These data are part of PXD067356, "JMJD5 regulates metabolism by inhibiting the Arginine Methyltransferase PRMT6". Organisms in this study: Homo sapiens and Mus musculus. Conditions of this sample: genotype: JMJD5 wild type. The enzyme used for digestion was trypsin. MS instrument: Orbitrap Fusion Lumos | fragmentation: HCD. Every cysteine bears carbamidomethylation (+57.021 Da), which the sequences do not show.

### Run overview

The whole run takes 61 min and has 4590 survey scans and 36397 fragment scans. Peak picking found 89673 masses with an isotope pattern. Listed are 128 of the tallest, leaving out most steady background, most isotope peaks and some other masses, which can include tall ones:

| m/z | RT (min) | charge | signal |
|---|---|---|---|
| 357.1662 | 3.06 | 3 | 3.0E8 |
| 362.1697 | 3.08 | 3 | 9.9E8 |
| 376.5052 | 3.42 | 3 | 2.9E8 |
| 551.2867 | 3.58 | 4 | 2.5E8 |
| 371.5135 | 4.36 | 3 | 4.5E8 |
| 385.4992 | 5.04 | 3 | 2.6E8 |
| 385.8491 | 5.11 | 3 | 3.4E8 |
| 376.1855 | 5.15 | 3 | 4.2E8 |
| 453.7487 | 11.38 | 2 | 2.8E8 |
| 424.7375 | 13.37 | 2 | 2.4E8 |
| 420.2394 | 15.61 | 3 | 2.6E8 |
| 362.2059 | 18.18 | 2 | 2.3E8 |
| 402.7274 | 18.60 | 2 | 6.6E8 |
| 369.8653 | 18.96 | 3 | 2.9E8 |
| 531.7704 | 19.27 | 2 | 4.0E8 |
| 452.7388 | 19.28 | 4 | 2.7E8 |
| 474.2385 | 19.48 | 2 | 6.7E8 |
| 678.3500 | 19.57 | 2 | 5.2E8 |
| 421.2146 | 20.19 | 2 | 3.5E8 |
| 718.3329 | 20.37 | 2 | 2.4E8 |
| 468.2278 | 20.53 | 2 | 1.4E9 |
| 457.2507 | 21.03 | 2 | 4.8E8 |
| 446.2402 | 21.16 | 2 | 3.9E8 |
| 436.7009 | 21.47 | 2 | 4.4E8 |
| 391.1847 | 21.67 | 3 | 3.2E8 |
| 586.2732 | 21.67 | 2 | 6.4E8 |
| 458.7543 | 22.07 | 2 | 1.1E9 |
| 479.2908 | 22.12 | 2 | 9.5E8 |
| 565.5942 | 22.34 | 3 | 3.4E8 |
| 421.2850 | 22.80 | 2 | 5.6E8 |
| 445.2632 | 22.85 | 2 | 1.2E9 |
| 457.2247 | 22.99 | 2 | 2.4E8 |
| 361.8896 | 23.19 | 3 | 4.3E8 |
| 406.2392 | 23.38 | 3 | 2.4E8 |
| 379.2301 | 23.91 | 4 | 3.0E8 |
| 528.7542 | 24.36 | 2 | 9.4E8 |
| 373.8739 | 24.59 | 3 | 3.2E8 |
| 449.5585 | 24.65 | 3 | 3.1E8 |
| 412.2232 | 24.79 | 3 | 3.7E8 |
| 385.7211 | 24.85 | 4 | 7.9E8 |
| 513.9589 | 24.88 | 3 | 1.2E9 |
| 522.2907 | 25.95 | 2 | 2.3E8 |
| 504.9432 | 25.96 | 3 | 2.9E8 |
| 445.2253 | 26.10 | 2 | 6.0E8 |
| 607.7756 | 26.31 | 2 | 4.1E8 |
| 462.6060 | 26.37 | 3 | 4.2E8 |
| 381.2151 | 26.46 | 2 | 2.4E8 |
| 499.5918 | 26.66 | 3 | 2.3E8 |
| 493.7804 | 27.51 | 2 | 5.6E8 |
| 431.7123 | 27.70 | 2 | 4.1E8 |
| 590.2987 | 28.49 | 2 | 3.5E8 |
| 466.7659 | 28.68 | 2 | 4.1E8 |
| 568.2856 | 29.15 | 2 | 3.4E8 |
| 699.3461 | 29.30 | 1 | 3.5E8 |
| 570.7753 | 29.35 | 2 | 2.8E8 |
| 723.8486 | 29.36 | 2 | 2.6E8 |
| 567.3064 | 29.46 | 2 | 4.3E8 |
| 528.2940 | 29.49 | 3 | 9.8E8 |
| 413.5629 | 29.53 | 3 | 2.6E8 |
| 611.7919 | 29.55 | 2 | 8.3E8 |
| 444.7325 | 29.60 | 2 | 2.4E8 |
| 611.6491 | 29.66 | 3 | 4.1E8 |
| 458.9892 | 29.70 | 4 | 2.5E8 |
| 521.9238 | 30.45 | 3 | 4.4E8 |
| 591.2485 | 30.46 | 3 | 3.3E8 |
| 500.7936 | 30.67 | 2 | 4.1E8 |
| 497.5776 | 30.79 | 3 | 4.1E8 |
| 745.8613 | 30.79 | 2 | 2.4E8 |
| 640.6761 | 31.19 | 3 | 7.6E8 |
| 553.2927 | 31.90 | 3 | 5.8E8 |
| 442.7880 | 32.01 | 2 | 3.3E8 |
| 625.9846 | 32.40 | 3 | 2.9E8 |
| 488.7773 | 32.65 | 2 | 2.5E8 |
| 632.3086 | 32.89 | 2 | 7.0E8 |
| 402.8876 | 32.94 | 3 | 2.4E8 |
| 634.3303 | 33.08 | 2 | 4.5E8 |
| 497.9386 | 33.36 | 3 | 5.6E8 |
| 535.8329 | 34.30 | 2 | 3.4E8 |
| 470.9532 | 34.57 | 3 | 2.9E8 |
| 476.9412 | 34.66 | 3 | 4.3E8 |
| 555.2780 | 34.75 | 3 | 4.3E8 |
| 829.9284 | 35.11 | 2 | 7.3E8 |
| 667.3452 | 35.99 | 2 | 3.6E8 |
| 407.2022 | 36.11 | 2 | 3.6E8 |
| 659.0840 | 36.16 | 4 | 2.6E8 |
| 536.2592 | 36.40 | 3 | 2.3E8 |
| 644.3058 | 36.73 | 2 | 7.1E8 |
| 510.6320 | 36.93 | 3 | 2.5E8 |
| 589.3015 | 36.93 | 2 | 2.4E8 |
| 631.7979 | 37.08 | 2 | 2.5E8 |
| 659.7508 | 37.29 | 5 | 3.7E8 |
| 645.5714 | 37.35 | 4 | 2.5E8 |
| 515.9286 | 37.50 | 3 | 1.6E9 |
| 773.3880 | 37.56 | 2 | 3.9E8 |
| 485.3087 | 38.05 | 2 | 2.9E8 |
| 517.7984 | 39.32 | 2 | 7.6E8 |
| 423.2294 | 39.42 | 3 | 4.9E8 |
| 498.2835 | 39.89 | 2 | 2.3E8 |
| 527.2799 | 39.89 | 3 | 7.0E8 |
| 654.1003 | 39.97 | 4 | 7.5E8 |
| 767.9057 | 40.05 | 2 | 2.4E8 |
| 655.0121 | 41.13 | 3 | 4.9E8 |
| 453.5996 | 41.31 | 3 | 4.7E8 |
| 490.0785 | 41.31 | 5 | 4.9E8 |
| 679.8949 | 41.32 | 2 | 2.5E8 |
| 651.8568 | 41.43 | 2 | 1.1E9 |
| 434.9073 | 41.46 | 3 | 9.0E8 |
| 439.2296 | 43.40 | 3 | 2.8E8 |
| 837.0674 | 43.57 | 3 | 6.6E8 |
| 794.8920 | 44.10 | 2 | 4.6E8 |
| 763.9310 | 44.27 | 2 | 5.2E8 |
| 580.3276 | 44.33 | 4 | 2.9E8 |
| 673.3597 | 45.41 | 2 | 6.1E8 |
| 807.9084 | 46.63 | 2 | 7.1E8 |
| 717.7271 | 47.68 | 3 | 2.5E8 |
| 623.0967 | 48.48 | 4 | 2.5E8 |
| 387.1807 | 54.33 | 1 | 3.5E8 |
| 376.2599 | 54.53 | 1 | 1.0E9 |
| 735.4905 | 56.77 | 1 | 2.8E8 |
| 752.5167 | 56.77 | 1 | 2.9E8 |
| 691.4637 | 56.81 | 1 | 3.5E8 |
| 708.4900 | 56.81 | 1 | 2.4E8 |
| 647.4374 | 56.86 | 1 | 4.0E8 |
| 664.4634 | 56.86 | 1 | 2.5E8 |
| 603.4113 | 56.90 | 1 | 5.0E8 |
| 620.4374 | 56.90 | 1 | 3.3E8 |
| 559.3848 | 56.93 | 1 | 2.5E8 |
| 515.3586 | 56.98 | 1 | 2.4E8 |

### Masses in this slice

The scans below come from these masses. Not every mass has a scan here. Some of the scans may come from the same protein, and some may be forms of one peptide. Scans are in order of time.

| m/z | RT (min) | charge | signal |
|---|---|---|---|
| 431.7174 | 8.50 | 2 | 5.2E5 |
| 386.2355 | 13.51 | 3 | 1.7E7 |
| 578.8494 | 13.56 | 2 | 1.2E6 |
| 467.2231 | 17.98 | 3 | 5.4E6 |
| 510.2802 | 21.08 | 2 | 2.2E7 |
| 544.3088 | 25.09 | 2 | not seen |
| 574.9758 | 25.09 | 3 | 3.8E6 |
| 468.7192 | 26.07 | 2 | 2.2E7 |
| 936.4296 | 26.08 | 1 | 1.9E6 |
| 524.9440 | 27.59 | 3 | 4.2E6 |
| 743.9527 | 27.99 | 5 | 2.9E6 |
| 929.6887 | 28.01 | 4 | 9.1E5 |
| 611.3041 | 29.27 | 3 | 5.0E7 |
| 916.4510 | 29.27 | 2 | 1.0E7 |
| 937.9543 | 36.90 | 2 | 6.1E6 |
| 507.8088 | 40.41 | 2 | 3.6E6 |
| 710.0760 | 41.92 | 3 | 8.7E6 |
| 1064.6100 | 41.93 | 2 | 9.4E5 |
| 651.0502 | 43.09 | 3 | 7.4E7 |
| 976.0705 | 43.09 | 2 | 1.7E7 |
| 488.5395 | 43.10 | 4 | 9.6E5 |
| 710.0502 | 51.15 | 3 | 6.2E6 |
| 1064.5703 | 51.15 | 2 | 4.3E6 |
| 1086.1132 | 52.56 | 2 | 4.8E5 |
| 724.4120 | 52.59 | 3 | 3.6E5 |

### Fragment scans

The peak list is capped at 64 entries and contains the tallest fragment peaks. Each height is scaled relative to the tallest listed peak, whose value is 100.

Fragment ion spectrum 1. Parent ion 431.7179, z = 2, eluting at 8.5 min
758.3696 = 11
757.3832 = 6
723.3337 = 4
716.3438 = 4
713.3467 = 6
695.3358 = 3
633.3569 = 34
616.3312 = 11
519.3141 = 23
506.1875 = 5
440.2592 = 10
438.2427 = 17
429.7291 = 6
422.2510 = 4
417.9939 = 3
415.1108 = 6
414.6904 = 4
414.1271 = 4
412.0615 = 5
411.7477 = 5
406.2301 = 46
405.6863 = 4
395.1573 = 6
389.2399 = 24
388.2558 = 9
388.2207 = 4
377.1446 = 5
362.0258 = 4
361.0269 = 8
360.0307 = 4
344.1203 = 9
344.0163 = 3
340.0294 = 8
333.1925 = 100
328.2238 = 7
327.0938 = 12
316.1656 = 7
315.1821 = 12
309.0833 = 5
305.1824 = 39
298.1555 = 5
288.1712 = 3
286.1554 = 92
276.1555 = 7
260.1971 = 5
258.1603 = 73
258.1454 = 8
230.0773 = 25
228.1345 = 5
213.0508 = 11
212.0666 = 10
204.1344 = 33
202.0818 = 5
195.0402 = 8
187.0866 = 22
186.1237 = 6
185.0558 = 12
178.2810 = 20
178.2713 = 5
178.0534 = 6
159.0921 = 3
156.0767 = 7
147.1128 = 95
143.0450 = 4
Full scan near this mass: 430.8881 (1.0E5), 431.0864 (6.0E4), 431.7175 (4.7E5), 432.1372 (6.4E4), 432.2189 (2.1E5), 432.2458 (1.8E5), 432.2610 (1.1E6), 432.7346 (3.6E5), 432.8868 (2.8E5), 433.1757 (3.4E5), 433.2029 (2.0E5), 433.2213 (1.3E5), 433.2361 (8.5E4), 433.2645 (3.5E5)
Proposed peptide: DNNLTTGK
Certainty: 0.95
Peak assignments: y1 147.1128 | y2-H2O 186.1237 | a2 202.0818 | y2 204.1344 | b2-H2O 212.0666 | b2-NH3 213.0508 | b2 230.0773 | y3 305.1824 | b3-NH3 327.0938 | b3 344.1203 | y4-H2O 388.2207 | y4 406.2301 | y5 519.3141 | y6-NH3 616.3312 | y6 633.3569

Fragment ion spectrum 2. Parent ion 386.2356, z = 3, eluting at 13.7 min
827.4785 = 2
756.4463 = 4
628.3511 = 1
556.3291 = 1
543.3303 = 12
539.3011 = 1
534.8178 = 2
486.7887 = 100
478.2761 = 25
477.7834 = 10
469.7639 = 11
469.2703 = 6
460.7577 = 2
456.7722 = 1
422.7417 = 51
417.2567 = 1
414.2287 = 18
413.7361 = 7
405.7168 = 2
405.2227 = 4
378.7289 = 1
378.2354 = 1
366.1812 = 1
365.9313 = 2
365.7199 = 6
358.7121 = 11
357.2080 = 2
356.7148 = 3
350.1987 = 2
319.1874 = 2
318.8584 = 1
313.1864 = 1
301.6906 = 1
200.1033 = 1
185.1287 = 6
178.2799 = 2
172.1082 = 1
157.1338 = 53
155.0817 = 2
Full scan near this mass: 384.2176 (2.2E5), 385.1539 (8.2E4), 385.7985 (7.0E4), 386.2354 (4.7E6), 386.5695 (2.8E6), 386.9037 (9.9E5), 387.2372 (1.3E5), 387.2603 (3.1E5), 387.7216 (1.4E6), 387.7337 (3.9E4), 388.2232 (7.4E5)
Proposed peptide: AIQASIRRNK
Certainty: 0.90
Peak assignments: a2 157.1338 | internal QA-CO 172.1082 | b2 185.1287 | internal QA 200.1033 | b3 313.1864 | y6-H2O²⁺ 378.2354 | y6-NH3²⁺ 378.7289 | y3 417.2567 | y8-H2O²⁺ 477.7834 | y8-NH3²⁺ 478.2761 | y8²⁺ 486.7887 | y9-NH3²⁺ 534.8178 | y9²⁺ 543.3303 | y4-NH3 556.3291 | y6-NH3 756.4463 | y7-NH3 827.4785

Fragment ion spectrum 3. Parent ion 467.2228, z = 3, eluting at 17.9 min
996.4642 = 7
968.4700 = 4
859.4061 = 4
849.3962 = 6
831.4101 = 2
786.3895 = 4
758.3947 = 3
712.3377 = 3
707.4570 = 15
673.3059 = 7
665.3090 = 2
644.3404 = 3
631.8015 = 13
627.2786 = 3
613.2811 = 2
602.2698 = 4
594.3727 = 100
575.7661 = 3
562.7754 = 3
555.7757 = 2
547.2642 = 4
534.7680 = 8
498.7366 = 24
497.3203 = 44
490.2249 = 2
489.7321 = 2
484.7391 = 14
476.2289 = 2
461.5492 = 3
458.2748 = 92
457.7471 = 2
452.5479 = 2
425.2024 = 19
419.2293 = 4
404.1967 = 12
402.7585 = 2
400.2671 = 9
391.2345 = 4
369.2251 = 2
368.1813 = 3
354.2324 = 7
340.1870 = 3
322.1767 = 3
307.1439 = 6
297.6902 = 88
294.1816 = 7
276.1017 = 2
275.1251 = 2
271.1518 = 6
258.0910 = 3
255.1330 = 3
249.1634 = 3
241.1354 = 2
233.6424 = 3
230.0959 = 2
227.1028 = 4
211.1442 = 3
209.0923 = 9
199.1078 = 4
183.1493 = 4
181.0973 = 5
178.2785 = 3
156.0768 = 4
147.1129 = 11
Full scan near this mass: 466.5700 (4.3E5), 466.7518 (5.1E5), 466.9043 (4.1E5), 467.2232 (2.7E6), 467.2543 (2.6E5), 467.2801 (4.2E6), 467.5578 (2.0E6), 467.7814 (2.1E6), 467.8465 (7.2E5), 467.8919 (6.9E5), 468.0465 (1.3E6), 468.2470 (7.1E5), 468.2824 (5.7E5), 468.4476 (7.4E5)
Proposed peptide: HNRTPENFPCK
Certainty: 0.99
Peak assignments: y1 147.1129 | b4²⁺ 255.1330 | y2 307.1439 | b6²⁺ 368.1813 | y3 404.1967 | b7²⁺ 425.2024 | precursor-NH3³⁺ 461.5492 | b8-H2O²⁺ 489.7321 | b8-NH3²⁺ 490.2249 | b8²⁺ 498.7366 | b9²⁺ 547.2642 | b10²⁺ 627.2786 | y10²⁺ 631.8015 | y5 665.3090 | b7 849.3962 | a8 968.4700 | b8 996.4642
Probably co-isolated: EPLPPPRK [z=2] - b2 227.1028 | b3 340.1870 | y3 400.2671 | y4 497.3203 | y5 594.3727 | y6 707.4570

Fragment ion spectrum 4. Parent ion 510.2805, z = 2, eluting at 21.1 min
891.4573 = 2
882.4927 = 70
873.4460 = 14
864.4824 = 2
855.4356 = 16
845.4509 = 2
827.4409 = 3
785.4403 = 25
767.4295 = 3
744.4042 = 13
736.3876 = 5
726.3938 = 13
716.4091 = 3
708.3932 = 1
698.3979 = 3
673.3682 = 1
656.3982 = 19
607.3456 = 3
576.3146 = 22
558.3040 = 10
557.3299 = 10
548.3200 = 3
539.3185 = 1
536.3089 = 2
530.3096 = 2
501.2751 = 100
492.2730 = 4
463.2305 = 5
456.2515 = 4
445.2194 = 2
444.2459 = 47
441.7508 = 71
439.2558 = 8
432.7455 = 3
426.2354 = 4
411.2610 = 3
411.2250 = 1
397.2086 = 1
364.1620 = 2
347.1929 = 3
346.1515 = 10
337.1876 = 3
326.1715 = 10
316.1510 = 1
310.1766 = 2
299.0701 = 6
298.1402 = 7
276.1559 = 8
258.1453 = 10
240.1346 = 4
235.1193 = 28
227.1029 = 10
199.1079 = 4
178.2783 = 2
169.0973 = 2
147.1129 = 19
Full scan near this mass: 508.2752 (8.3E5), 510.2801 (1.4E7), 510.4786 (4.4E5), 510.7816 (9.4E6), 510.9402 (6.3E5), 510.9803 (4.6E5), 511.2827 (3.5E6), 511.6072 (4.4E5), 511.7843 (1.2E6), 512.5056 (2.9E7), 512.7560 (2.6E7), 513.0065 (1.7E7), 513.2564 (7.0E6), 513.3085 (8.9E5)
Proposed peptide: HPEVLPAEK
Certainty: 0.99
Peak assignments: y1 147.1129 | internal PA 169.0973 | internal PE-CO 199.1079 | internal PE 227.1029 | b2 235.1193 | y2-H2O 258.1453 | y2 276.1559 | internal PAE 298.1402 | internal PEV 326.1715 | b6²⁺ 337.1876 | b3-H2O 346.1515 | y3 347.1929 | b3 364.1620 | internal LPAE 411.2250 | y4-H2O 426.2354 | y8-H2O²⁺ 432.7455 | internal PEVL 439.2558 | y8²⁺ 441.7508 | y4 444.2459 | b4-H2O 445.2194 | b4 463.2305 | precursor-H2O²⁺ 501.2751 | internal PEVLP 536.3089 | y5-H2O 539.3185 | a5 548.3200 | y5 557.3299 | b5-H2O 558.3040 | b5 576.3146 | internal PEVLPA 607.3456 | y6 656.3982 | b6 673.3682 | a7 716.4091 | b7-H2O 726.3938 | b7 744.4042 | y7-H2O 767.4295 | y7 785.4403 | a8 845.4509 | b8-H2O 855.4356 | y8-H2O 864.4824 | b8 873.4460 | y8 882.4927

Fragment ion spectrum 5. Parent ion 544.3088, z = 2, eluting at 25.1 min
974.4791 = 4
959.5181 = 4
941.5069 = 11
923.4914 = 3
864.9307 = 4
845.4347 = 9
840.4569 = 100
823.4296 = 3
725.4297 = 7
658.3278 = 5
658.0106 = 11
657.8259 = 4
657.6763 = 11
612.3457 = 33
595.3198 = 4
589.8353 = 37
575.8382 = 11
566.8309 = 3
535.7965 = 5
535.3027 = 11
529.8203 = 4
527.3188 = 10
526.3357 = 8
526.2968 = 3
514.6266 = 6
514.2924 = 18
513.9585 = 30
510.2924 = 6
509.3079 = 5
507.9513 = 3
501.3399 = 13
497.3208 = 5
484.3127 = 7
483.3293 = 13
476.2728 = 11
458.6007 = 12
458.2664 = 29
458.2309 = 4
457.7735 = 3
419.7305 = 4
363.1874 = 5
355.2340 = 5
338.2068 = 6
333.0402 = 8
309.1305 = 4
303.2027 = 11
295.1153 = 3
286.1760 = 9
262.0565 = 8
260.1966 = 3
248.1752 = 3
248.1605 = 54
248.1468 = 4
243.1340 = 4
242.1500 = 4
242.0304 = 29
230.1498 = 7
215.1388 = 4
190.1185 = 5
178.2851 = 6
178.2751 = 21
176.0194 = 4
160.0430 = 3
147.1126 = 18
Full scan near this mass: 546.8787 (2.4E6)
Proposed peptide: RQIVDLDTK
Certainty: 0.99
Peak assignments: y1 147.1126 | y2-H2O 230.1498 | internal QI 242.1500 | y2 248.1605 | y3 363.1874 | y4 476.2728 | b4 497.3208 | precursor-H2O²⁺ 535.3027 | precursor-NH3²⁺ 535.7965 | b5-NH3 595.3198 | b5 612.3457 | b6 725.4297 | b7-NH3 823.4296 | b7 840.4569 | b8-H2O 923.4914 | b8 941.5069

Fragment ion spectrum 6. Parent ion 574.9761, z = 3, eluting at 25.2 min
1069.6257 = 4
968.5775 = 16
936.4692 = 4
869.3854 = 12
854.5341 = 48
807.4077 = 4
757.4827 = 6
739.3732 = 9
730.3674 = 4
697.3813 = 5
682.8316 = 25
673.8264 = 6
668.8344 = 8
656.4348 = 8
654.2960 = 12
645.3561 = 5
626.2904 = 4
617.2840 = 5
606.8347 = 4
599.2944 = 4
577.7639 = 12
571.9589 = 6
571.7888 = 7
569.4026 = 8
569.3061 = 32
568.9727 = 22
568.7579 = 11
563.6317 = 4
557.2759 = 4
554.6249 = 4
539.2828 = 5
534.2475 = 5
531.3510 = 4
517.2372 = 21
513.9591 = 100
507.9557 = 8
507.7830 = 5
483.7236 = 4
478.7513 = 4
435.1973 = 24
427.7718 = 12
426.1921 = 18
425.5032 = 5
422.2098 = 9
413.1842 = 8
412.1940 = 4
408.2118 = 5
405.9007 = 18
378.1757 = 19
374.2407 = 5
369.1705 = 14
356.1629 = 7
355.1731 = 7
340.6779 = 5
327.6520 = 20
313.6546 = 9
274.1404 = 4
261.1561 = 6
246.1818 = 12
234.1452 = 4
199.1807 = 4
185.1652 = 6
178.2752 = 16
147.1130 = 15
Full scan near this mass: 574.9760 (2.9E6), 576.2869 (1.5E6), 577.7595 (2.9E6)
Proposed peptide: RTGSDHTNPTSPLLVK
Certainty: 0.99
Peak assignments: y1 147.1130 | y2 246.1818 | b6²⁺ 327.6520 | b7-H2O²⁺ 369.1705 | b7²⁺ 378.1757 | b8-H2O²⁺ 426.1921 | y8²⁺ 427.7718 | b8²⁺ 435.1973 | b9²⁺ 483.7236 | b5 517.2372 | b10²⁺ 534.2475 | b11-H2O²⁺ 568.7579 | precursor-H2O³⁺ 568.9727 | precursor-NH3³⁺ 569.3061 | y5 569.4026 | b11²⁺ 577.7639 | b12-H2O²⁺ 617.2840 | b12²⁺ 626.2904 | b6 654.2960 | y6 656.4348 | b13-H2O²⁺ 673.8264 | b13²⁺ 682.8316 | b14-H2O²⁺ 730.3674 | b14²⁺ 739.3732 | y7 757.4827 | y8 854.5341 | b8 869.3854 | y9 968.5775 | y10 1069.6257

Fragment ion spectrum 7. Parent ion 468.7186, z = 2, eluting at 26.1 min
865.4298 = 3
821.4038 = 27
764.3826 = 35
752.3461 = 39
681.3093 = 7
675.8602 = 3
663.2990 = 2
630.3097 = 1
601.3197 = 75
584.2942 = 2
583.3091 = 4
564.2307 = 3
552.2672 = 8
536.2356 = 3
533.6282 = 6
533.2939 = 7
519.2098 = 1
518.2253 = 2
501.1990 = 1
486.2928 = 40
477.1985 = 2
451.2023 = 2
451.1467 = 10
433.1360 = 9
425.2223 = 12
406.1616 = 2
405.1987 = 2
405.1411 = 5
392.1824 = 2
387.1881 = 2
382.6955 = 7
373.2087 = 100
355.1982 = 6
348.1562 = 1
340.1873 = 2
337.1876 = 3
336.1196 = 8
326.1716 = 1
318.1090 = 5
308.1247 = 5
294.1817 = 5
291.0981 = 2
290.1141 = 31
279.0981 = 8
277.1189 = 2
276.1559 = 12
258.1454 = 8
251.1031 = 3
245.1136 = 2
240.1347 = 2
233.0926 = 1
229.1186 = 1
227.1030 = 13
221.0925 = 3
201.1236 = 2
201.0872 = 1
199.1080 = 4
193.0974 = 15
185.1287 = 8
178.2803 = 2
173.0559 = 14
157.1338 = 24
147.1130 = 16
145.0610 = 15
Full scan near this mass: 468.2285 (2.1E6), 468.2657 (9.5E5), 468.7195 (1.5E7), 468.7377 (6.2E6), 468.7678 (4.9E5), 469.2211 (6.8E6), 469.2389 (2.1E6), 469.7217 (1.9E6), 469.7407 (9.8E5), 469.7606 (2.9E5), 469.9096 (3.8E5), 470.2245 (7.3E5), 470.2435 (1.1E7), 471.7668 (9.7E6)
Proposed peptide: N(deam)GYDLPEK
Certainty: 0.99
Peak assignments: a2 145.0610 | y1 147.1130 | b2 173.0559 | internal GY-CO 193.0974 | internal PE-CO 199.1080 | internal DL-CO 201.1236 | internal GY 221.0925 | internal PE 227.1030 | internal DL 229.1186 | internal YD-CO 251.1031 | y2-H2O 258.1454 | y2 276.1559 | internal YD 279.0981 | a3 308.1247 | b3-H2O 318.1090 | internal DLP 326.1716 | b3 336.1196 | internal LPE 340.1873 | y3-H2O 355.1982 | y3 373.2087 | y6²⁺ 382.6955 | internal YDL 392.1824 | b4-H2O 433.1360 | b4 451.1467 | y4 486.2928 | a5 536.2356 | b5 564.2307 | y5-H2O 583.3091 | y5-NH3 584.2942 | y5 601.3197 | y6 764.3826 | y7 821.4038

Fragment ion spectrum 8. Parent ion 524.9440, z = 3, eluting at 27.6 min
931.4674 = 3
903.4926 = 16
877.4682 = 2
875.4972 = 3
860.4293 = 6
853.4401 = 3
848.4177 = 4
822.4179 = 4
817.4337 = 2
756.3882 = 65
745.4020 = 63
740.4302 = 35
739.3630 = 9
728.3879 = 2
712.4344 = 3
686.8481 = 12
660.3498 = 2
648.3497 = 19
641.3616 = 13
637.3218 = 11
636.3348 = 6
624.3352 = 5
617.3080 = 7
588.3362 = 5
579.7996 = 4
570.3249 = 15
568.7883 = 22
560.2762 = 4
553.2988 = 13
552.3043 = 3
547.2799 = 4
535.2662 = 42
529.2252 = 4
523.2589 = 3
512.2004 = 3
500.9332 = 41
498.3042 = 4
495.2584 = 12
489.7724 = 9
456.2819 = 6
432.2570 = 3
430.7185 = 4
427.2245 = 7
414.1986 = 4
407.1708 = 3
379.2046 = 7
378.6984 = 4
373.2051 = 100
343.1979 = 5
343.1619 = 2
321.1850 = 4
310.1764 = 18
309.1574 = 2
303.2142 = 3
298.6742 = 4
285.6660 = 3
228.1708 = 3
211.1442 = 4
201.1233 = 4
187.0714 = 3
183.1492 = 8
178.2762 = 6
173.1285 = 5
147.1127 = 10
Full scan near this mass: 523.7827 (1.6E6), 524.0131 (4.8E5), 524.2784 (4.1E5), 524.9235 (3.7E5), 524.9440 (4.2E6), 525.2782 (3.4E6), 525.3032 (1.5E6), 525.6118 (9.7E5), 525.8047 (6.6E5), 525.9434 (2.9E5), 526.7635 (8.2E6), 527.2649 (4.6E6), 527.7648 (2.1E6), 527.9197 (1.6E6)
Proposed peptide: TSPQVKSSTHESRK as its M+1 isotope
Certainty: 0.30
Peak assignments: y1 147.1127 | y2 303.2142 | b6²⁺ 321.1850 | y6²⁺ 379.2046 | b4 414.1986 | b5-H2O 495.2584 | b6-NH3 624.3352 | b6 641.3616 | b7 728.3879 | y8 931.4674

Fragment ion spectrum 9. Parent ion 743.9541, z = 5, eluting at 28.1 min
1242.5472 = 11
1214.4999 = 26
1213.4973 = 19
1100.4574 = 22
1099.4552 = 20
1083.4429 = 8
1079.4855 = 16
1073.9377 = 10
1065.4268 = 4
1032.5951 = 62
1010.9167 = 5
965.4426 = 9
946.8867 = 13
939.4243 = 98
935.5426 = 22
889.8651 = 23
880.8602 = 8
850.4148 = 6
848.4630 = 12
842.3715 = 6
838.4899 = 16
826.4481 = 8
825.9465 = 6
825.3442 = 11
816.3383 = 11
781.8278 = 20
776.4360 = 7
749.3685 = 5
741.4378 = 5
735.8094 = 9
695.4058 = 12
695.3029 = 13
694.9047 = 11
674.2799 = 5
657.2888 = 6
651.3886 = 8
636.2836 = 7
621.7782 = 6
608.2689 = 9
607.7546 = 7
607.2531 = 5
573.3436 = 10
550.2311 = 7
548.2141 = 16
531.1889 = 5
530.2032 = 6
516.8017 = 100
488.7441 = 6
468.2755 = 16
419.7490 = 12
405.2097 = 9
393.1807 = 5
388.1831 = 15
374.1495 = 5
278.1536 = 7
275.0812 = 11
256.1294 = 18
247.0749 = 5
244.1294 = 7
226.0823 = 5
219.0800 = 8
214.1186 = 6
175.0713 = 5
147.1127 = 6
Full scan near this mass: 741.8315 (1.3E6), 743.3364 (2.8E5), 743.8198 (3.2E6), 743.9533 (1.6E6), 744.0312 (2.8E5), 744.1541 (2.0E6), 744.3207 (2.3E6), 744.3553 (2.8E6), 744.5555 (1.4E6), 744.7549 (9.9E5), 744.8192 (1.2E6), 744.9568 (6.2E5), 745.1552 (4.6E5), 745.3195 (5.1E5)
Proposed peptide: NEQESRHAASYSSDSENQGSYSGVIPPPPGRGQVK
Certainty: 0.90
Peak assignments: y1 147.1127 | b2-H2O 226.0823 | internal SGV 244.1294 | y8²⁺ 419.7490 | y9²⁺ 468.2755 | y10²⁺ 516.8017 | y11²⁺ 573.3436 | y13²⁺ 651.3886 | b18³⁺ 674.2799 | y14²⁺ 694.9047 | y14²⁺ M+1 695.4058 | y7 741.4378 | y15²⁺ 776.4360 | b14²⁺ 781.8278 | b15-H2O²⁺ 816.3383 | b15²⁺ 825.3442 | y8 838.4899 | y17²⁺ 848.4630 | b16-H2O²⁺ 880.8602 | b16²⁺ 889.8651 | y9 935.5426 | b17²⁺ 946.8867 | b18²⁺ 1010.9167 | y10 1032.5951 | b20-H2O²⁺ 1073.9377
Probably co-isolated: SSVNCPFSSQDMK [z=2] - b2 175.0713 | y2 278.1536 | b4 388.1831 | y3 393.1807 | b5 548.2141 | y5 608.2689 | y6 695.3029 | y7 842.3715 | y8 939.4243 | y9 1099.4552 | y10 1213.4973

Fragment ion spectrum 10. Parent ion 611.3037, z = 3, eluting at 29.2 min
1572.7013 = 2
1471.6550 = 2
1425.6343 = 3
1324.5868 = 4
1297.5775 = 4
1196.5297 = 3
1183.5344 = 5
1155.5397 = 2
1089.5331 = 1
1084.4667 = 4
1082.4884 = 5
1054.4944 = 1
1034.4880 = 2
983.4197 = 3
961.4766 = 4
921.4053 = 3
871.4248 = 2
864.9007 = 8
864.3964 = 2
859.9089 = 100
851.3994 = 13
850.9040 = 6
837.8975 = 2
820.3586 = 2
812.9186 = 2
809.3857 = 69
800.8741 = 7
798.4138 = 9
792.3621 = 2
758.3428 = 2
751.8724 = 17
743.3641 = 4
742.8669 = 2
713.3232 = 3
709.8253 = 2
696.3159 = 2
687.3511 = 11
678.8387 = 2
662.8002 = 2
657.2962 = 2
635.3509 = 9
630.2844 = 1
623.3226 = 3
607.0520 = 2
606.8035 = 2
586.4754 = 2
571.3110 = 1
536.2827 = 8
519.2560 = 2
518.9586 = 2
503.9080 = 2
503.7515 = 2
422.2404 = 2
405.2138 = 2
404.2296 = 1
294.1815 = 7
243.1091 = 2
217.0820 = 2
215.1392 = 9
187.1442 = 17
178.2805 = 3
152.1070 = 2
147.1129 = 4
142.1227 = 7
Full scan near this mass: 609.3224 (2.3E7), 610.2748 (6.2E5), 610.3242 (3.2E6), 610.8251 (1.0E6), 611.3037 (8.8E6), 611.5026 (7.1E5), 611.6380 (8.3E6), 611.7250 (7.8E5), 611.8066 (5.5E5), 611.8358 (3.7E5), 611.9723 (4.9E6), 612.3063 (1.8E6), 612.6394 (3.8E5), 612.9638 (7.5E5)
Proposed peptide: ITDEQRQYYVNQFK
Certainty: 0.99
Peak assignments: y1 147.1129 | a2 187.1442 | b2 215.1392 | internal TD 217.0820 | internal NQ 243.1091 | y2 294.1815 | y3-H2O 404.2296 | y3-NH3 405.2138 | y3 422.2404 | y4-NH3 519.2560 | y4 536.2827 | y9²⁺ 623.3226 | y5 635.3509 | y10-NH3²⁺ 678.8387 | y10²⁺ 687.3511 | y11-H2O²⁺ 742.8669 | b6 743.3641 | y11²⁺ 751.8724 | y6 798.4138 | y12-NH3²⁺ 800.8741 | y12²⁺ 809.3857 | y13-H2O²⁺ 850.9040 | y13-NH3²⁺ 851.3994 | y13²⁺ 859.9089 | b7 871.4248 | y7 961.4766 | b8 1034.4880 | y8 1089.5331

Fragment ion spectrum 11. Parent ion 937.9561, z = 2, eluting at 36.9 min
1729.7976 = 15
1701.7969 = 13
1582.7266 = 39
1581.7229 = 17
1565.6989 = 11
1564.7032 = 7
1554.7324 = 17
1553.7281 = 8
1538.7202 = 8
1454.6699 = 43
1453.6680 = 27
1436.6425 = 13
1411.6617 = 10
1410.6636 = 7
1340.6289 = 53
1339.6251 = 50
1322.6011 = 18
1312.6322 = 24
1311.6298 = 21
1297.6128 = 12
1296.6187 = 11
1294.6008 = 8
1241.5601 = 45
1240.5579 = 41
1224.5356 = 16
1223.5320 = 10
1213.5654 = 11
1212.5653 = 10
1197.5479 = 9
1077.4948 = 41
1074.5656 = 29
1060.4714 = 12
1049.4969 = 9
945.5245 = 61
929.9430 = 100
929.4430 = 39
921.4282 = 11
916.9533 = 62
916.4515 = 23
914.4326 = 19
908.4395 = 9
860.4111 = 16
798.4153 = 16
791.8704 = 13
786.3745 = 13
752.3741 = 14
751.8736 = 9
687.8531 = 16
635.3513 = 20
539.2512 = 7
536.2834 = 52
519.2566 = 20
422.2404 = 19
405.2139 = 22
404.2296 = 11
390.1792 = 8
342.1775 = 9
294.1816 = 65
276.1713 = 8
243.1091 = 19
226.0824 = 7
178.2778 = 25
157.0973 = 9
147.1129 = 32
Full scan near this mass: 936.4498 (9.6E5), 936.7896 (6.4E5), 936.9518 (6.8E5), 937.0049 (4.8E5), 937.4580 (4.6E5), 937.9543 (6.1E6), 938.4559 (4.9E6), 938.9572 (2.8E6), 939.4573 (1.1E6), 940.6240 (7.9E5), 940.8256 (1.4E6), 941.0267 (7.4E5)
Compared with scan 10, this peptide measures about 43.01 Da heavier. Recurring here: scan 10's y1, y2, y3, y4, y5, y6 and y11²⁺. Moved by the same mass: scan 10's b6 to 786.3745, b7 to 914.4326, b8 to 1077.4948.
Proposed peptide: (carb)-ITDEQRQYYVNQFK
Certainty: 0.85
Peak assignments: y1 147.1129 | b1 157.0973 | internal NQ 243.1091 | y2-H2O 276.1713 | y2 294.1816 | internal VNQ 342.1775 | internal NQF 390.1792 | y3-H2O 404.2296 | y3-NH3 405.2139 | y3 422.2404 | y4-NH3 519.2566 | y4 536.2834 | b8²⁺ 539.2512 | y5 635.3513 | y11²⁺ 751.8736 | y11²⁺ M+1 752.3741 | b6 786.3745 | y6 798.4153 | b7 914.4326 | precursor-NH3²⁺ 929.4430 | a8 1049.4969 | b8-NH3 1060.4714 | b8 1077.4948 | a9 1212.5653 | a9 M+1 1213.5654 | b9-NH3 1223.5320 | b9-NH3 M+1 1224.5356 | b9 1240.5579 | b9 M+1 1241.5601 | a10 1311.6298 | a10 M+1 1312.6322 | b10-NH3 1322.6011 | b10 1339.6251 | b10 M+1 1340.6289 | b11-NH3 1436.6425 | b11 1453.6680 | b11 M+1 1454.6699 | a12 1553.7281 | b12-NH3 1564.7032 | b12-NH3 M+1 1565.6989 | b12 1581.7229 | y13-NH3 1701.7969

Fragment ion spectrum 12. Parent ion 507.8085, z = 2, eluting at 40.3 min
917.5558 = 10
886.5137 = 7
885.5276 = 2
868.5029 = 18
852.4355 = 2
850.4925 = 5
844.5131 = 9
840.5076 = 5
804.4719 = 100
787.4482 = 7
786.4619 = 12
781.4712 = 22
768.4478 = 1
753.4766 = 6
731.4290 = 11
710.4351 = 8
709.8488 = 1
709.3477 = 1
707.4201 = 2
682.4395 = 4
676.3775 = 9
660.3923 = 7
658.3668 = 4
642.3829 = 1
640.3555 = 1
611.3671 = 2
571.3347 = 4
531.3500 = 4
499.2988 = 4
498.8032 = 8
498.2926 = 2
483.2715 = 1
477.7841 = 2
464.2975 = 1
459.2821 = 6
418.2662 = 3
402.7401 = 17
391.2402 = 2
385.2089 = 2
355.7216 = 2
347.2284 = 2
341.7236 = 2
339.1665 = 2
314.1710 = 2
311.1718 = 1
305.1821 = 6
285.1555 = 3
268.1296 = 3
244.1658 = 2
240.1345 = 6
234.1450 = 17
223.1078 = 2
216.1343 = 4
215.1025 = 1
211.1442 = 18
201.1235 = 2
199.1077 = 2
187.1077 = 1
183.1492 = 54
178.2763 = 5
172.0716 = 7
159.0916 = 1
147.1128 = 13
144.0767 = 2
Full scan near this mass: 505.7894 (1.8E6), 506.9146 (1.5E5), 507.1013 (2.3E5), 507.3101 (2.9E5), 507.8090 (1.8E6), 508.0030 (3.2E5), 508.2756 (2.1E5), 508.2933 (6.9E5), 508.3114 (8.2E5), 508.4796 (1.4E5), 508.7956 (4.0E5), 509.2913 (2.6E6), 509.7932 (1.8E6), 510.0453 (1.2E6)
Proposed peptide: PLPRFVASK
Certainty: 0.99
Peak assignments: y1 147.1128 | a2 183.1492 | b2 211.1442 | y2-H2O 216.1343 | y2 234.1450 | y3 305.1821 | b6²⁺ 355.7216 | b7²⁺ 391.2402 | y7²⁺ 402.7401 | y8²⁺ 459.2821 | b4 464.2975 | precursor-H2O²⁺ 498.8032 | precursor-NH3²⁺ 499.2988 | internal PRFVA 571.3347 | b5 611.3671 | internal PRFVAS 658.3668 | a6 682.4395 | y6 707.4201 | b6 710.4351 | a7 753.4766 | b7 781.4712 | y7-H2O 786.4619 | y7-NH3 787.4482 | y7 804.4719 | a8 840.5076 | b8-H2O 850.4925 | b8 868.5029 | y8 917.5558

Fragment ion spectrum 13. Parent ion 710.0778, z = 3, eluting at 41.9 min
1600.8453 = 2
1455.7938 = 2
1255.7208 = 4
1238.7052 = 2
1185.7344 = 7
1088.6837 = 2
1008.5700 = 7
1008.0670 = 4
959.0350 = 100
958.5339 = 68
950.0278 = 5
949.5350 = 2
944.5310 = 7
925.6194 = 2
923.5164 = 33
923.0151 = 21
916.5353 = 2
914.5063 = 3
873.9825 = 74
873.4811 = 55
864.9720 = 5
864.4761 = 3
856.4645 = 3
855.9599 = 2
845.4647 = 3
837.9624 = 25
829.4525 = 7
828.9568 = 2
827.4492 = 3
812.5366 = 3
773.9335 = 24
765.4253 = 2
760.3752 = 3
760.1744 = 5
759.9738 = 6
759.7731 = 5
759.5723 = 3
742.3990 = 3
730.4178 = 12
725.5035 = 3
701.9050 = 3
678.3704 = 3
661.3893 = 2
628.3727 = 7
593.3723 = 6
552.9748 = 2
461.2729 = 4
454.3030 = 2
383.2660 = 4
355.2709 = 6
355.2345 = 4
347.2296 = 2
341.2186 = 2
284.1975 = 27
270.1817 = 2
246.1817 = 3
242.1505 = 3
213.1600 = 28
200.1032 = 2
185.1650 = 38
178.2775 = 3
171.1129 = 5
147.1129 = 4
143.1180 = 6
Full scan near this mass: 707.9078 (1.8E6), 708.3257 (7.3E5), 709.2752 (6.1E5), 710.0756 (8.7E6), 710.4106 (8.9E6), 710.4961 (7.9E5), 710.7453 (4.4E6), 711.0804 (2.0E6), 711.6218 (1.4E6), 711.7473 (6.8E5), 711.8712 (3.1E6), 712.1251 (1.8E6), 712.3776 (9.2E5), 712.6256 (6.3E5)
Proposed peptide: LVAVAQSGFPLRVESINTVK
Certainty: 0.99
Peak assignments: internal VA-CO 143.1180 | y1 147.1129 | internal VA 171.1129 | a2 185.1650 | internal AQ 200.1032 | b2 213.1600 | internal AVA 242.1505 | y2 246.1817 | internal VAV 270.1817 | b3 284.1975 | internal VAVA 341.2186 | y3 347.2296 | a4 355.2709 | b4 383.2660 | b5 454.3030 | y4 461.2729 | y11²⁺ 628.3727 | y6 661.3893 | y12²⁺ 701.9050 | y13²⁺ 730.4178 | y14-NH3²⁺ 765.4253 | y14²⁺ 773.9335 | y15-H2O²⁺ 828.9568 | y15-NH3²⁺ 829.4525 | y15²⁺ 837.9624 | b9-NH3 856.4645 | y16-H2O²⁺ 864.4761 | y16-NH3²⁺ 864.9720 | b9 873.4811 | y17-NH3²⁺ 914.5063 | y17²⁺ 923.0151 | y17²⁺ M+1 923.5164 | y18-H2O²⁺ 949.5350 | y18-NH3²⁺ 950.0278 | y18²⁺ 958.5339 | y18²⁺ M+1 959.0350 | y19²⁺ 1008.0670 | y19²⁺ M+1 1008.5700 | y11-NH3 1238.7052

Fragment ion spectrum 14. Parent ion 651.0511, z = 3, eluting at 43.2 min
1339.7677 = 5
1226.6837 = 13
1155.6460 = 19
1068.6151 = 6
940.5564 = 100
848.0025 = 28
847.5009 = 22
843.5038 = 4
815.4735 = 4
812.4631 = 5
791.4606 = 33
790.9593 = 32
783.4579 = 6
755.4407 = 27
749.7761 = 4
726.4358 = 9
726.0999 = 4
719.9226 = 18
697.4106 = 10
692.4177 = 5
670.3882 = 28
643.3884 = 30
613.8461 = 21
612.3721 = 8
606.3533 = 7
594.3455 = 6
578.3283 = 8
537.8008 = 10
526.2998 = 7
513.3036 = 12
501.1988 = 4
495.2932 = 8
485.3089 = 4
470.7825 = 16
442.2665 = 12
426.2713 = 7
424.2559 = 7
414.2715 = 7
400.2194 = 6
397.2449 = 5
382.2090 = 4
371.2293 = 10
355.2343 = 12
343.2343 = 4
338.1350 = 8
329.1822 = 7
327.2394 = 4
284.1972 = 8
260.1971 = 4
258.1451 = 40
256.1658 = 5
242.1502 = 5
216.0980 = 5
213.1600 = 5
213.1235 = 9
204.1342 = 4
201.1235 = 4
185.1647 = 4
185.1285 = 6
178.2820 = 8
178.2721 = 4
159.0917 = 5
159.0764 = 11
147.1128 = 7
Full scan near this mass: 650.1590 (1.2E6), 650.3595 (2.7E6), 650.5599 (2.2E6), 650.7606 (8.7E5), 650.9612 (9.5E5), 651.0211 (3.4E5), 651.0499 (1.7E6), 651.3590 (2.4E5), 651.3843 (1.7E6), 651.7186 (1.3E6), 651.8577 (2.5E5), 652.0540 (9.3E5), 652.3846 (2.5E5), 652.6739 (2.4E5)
Proposed peptide: TGVLAAVLASQPSIPRSVGK
Certainty: 0.99
Peak assignments: y1 147.1128 | b2 159.0764 | internal LA 185.1285 | internal VL-CO 185.1647 | internal SI 201.1235 | y2 204.1342 | internal VL 213.1600 | internal SQ 216.0980 | internal AAV 242.1502 | internal LAA 256.1658 | b3 258.1451 | internal VLA 284.1972 | a4 343.2343 | internal VLAA 355.2343 | b4 371.2293 | internal LASQ 400.2194 | a5 414.2715 | b5-H2O 424.2559 | b5 442.2665 | y9²⁺ 470.7825 | a6 485.3089 | b6-H2O 495.2932 | b6 513.3036 | y10-NH3²⁺ 526.2998 | y11²⁺ 578.3283 | b7 612.3721 | y12²⁺ 613.8461 | y6 643.3884 | y13²⁺ 670.3882 | y14²⁺ 719.9226 | y15²⁺ 755.4407 | y16²⁺ 790.9593 | y16²⁺ M+1 791.4606 | y8 843.5038 | y17²⁺ 847.5009 | y17²⁺ M+1 848.0025 | y9 940.5564 | y10 1068.6151 | y11 1155.6460 | y12 1226.6837 | y13 1339.7677

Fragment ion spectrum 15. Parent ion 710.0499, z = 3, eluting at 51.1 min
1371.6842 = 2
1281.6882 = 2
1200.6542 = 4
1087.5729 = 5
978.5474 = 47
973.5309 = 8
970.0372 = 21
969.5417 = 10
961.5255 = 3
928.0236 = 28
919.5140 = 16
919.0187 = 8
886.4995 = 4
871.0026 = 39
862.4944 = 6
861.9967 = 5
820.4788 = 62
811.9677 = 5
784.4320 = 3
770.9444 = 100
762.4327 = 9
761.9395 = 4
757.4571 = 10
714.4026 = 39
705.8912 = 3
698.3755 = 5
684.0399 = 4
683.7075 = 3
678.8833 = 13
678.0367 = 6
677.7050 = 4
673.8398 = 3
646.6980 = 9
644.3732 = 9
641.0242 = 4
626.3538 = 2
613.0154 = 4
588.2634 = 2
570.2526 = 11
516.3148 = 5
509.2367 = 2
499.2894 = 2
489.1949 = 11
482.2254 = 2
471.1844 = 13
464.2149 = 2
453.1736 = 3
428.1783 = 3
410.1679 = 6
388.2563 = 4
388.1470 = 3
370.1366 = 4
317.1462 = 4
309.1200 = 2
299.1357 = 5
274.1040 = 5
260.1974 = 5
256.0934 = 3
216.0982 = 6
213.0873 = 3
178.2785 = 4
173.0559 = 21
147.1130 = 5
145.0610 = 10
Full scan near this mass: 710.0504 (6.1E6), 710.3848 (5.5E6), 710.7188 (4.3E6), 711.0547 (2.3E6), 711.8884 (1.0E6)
Proposed peptide: (carb)-ETNTVLARLNSELQQQLK
Certainty: 0.90
Peak assignments: a1 145.0610 | y1 147.1130 | b1 173.0559 | internal TN 216.0982 | b2-H2O 256.0934 | y2 260.1974 | b2 274.1040 | internal TNT-H2O 299.1357 | internal TNT 317.1462 | b3-H2O 370.1366 | b3 388.1470 | y3 388.2563 | b4-H2O 471.1844 | b4 489.1949 | y4-NH3 499.2894 | y4 516.3148 | b5-H2O 570.2526 | b5 588.2634 | y5 644.3732 | y11²⁺ 678.8833 | y12-NH3²⁺ 705.8912 | y12²⁺ 714.4026 | y6 757.4571 | y13-H2O²⁺ 761.9395 | y13-NH3²⁺ 762.4327 | y13²⁺ 770.9444 | y14-NH3²⁺ 811.9677 | y14²⁺ 820.4788 | y15-H2O²⁺ 861.9967 | y15-NH3²⁺ 862.4944 | y15²⁺ 871.0026 | y7 886.4995 | y16-H2O²⁺ 919.0187 | y16-NH3²⁺ 919.5140 | y16²⁺ 928.0236 | y17-H2O²⁺ 969.5417 | y17-NH3²⁺ 970.0372 | y8 973.5309 | y17²⁺ 978.5474 | y9 1087.5729 | y10 1200.6542 | b12 1371.6842

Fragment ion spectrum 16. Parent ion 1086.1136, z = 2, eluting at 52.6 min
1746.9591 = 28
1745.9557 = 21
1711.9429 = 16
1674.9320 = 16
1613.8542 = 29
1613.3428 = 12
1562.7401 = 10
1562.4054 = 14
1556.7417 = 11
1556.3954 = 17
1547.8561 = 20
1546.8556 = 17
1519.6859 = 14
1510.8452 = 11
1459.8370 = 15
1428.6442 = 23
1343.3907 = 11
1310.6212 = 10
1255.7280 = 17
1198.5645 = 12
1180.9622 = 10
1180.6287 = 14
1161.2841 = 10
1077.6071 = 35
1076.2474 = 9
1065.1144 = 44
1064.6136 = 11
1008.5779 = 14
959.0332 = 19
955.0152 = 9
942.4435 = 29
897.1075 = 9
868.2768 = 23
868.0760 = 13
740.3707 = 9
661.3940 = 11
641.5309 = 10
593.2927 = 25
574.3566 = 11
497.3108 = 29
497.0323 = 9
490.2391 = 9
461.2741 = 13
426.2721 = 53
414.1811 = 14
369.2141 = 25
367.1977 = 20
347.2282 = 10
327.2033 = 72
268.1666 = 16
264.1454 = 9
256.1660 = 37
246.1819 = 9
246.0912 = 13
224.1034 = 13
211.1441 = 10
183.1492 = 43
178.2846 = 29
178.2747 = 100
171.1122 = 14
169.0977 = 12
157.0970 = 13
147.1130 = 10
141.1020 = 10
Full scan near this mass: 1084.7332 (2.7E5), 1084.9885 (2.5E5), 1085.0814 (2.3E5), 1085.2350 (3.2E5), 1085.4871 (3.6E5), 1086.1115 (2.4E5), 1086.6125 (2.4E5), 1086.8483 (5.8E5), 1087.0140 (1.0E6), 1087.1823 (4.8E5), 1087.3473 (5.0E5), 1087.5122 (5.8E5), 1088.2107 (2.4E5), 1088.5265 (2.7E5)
Against scan 13, the neutral mass is about 43.00 Da heavier. Recurring here: scan 13's y1, y2, y3, y4 and y6. Moved by the same mass: scan 13's b2 to 256.1660, b3 to 327.2033, b4 to 426.2721, b5 to 497.3108.
Proposed peptide: (carb)-LVAVAQSGFPLRVESINTVK
Certainty: 0.90
Peak assignments: y1 147.1130 | b1 157.0970 | y2 246.1819 | b2 256.1660 | b3 327.2033 | y3 347.2282 | b4 426.2721 | y4 461.2741 | b5 497.3108 | y5 574.3566 | y6 661.3940 | b18-NH3²⁺ 955.0152 | precursor-NH3²⁺ 1077.6071 | y11 1255.7280 | y13 1459.8370 | b14 1510.8452 | y14 1546.8556 | y14 M+1 1547.8561 | y15 1674.9320 | y16 1745.9557 | y16 M+1 1746.9591

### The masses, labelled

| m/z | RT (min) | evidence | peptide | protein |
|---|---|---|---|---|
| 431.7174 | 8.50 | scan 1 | DNNLTTGK | CTPS1 (or a close relative) |
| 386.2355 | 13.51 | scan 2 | AIQASIRRNK | REPS1 |
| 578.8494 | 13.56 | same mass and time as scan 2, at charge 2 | AIQASIRRNK | REPS1 |
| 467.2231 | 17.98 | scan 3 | HNRTPENFPCK | PLG |
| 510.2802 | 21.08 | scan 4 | HPEVLPAEK | REPS1 |
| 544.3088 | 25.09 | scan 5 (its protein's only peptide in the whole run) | RQIVDLDTK | PDRG1 (rests on one peptide) |
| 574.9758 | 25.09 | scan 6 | RTGSDHTNPTSPLLVK | REPS1 |
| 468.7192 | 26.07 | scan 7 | N(deam)GYDLPEK | REPS1 |
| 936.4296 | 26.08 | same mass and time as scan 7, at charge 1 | N(deam)GYDLPEK | REPS1 |
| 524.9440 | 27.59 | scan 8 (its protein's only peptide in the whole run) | TSPQVKSSTHESRK as its M+1 isotope (only a guess) | NKAPD1, if the peptide is right (rests on one peptide) |
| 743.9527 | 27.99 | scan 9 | NEQESRHAASYSSDSENQGSYSGVIPPPPGRGQVK | REPS1 |
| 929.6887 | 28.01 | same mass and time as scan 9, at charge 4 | NEQESRHAASYSSDSENQGSYSGVIPPPPGRGQVK | REPS1 |
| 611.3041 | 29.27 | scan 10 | ITDEQRQYYVNQFK | REPS1 |
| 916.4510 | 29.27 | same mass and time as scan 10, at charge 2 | ITDEQRQYYVNQFK | REPS1 |
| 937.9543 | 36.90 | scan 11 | (carb)-ITDEQRQYYVNQFK | REPS1 |
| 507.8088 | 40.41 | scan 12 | PLPRFVASK | REPS1 |
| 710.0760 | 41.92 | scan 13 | LVAVAQSGFPLRVESINTVK | REPS1 |
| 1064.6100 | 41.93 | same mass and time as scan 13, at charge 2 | LVAVAQSGFPLRVESINTVK | REPS1 |
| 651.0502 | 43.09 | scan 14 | TGVLAAVLASQPSIPRSVGK | REPS1 |
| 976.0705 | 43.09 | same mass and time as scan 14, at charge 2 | TGVLAAVLASQPSIPRSVGK | REPS1 |
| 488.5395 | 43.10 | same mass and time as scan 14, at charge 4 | TGVLAAVLASQPSIPRSVGK | REPS1 |
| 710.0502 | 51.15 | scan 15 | (carb)-ETNTVLARLNSELQQQLK | REPS1 |
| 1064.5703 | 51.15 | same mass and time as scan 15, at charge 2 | (carb)-ETNTVLARLNSELQQQLK | REPS1 |
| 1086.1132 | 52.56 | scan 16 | (carb)-LVAVAQSGFPLRVESINTVK | REPS1 |
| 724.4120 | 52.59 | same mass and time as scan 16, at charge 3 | (carb)-LVAVAQSGFPLRVESINTVK | REPS1 |

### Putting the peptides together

- Scans 2, 4, 6, 7, 9, 10, 11, 12, 13, 14, 15 and 16: 10 peptides of RalBP1-associated Eps domain-containing protein 1 (REPS1, Q96D71). These scans cover residues 75-94, 97-140, 281-294, 355-362, 472-487, 652-660, 724-743 and 747-774 of its 796 residues.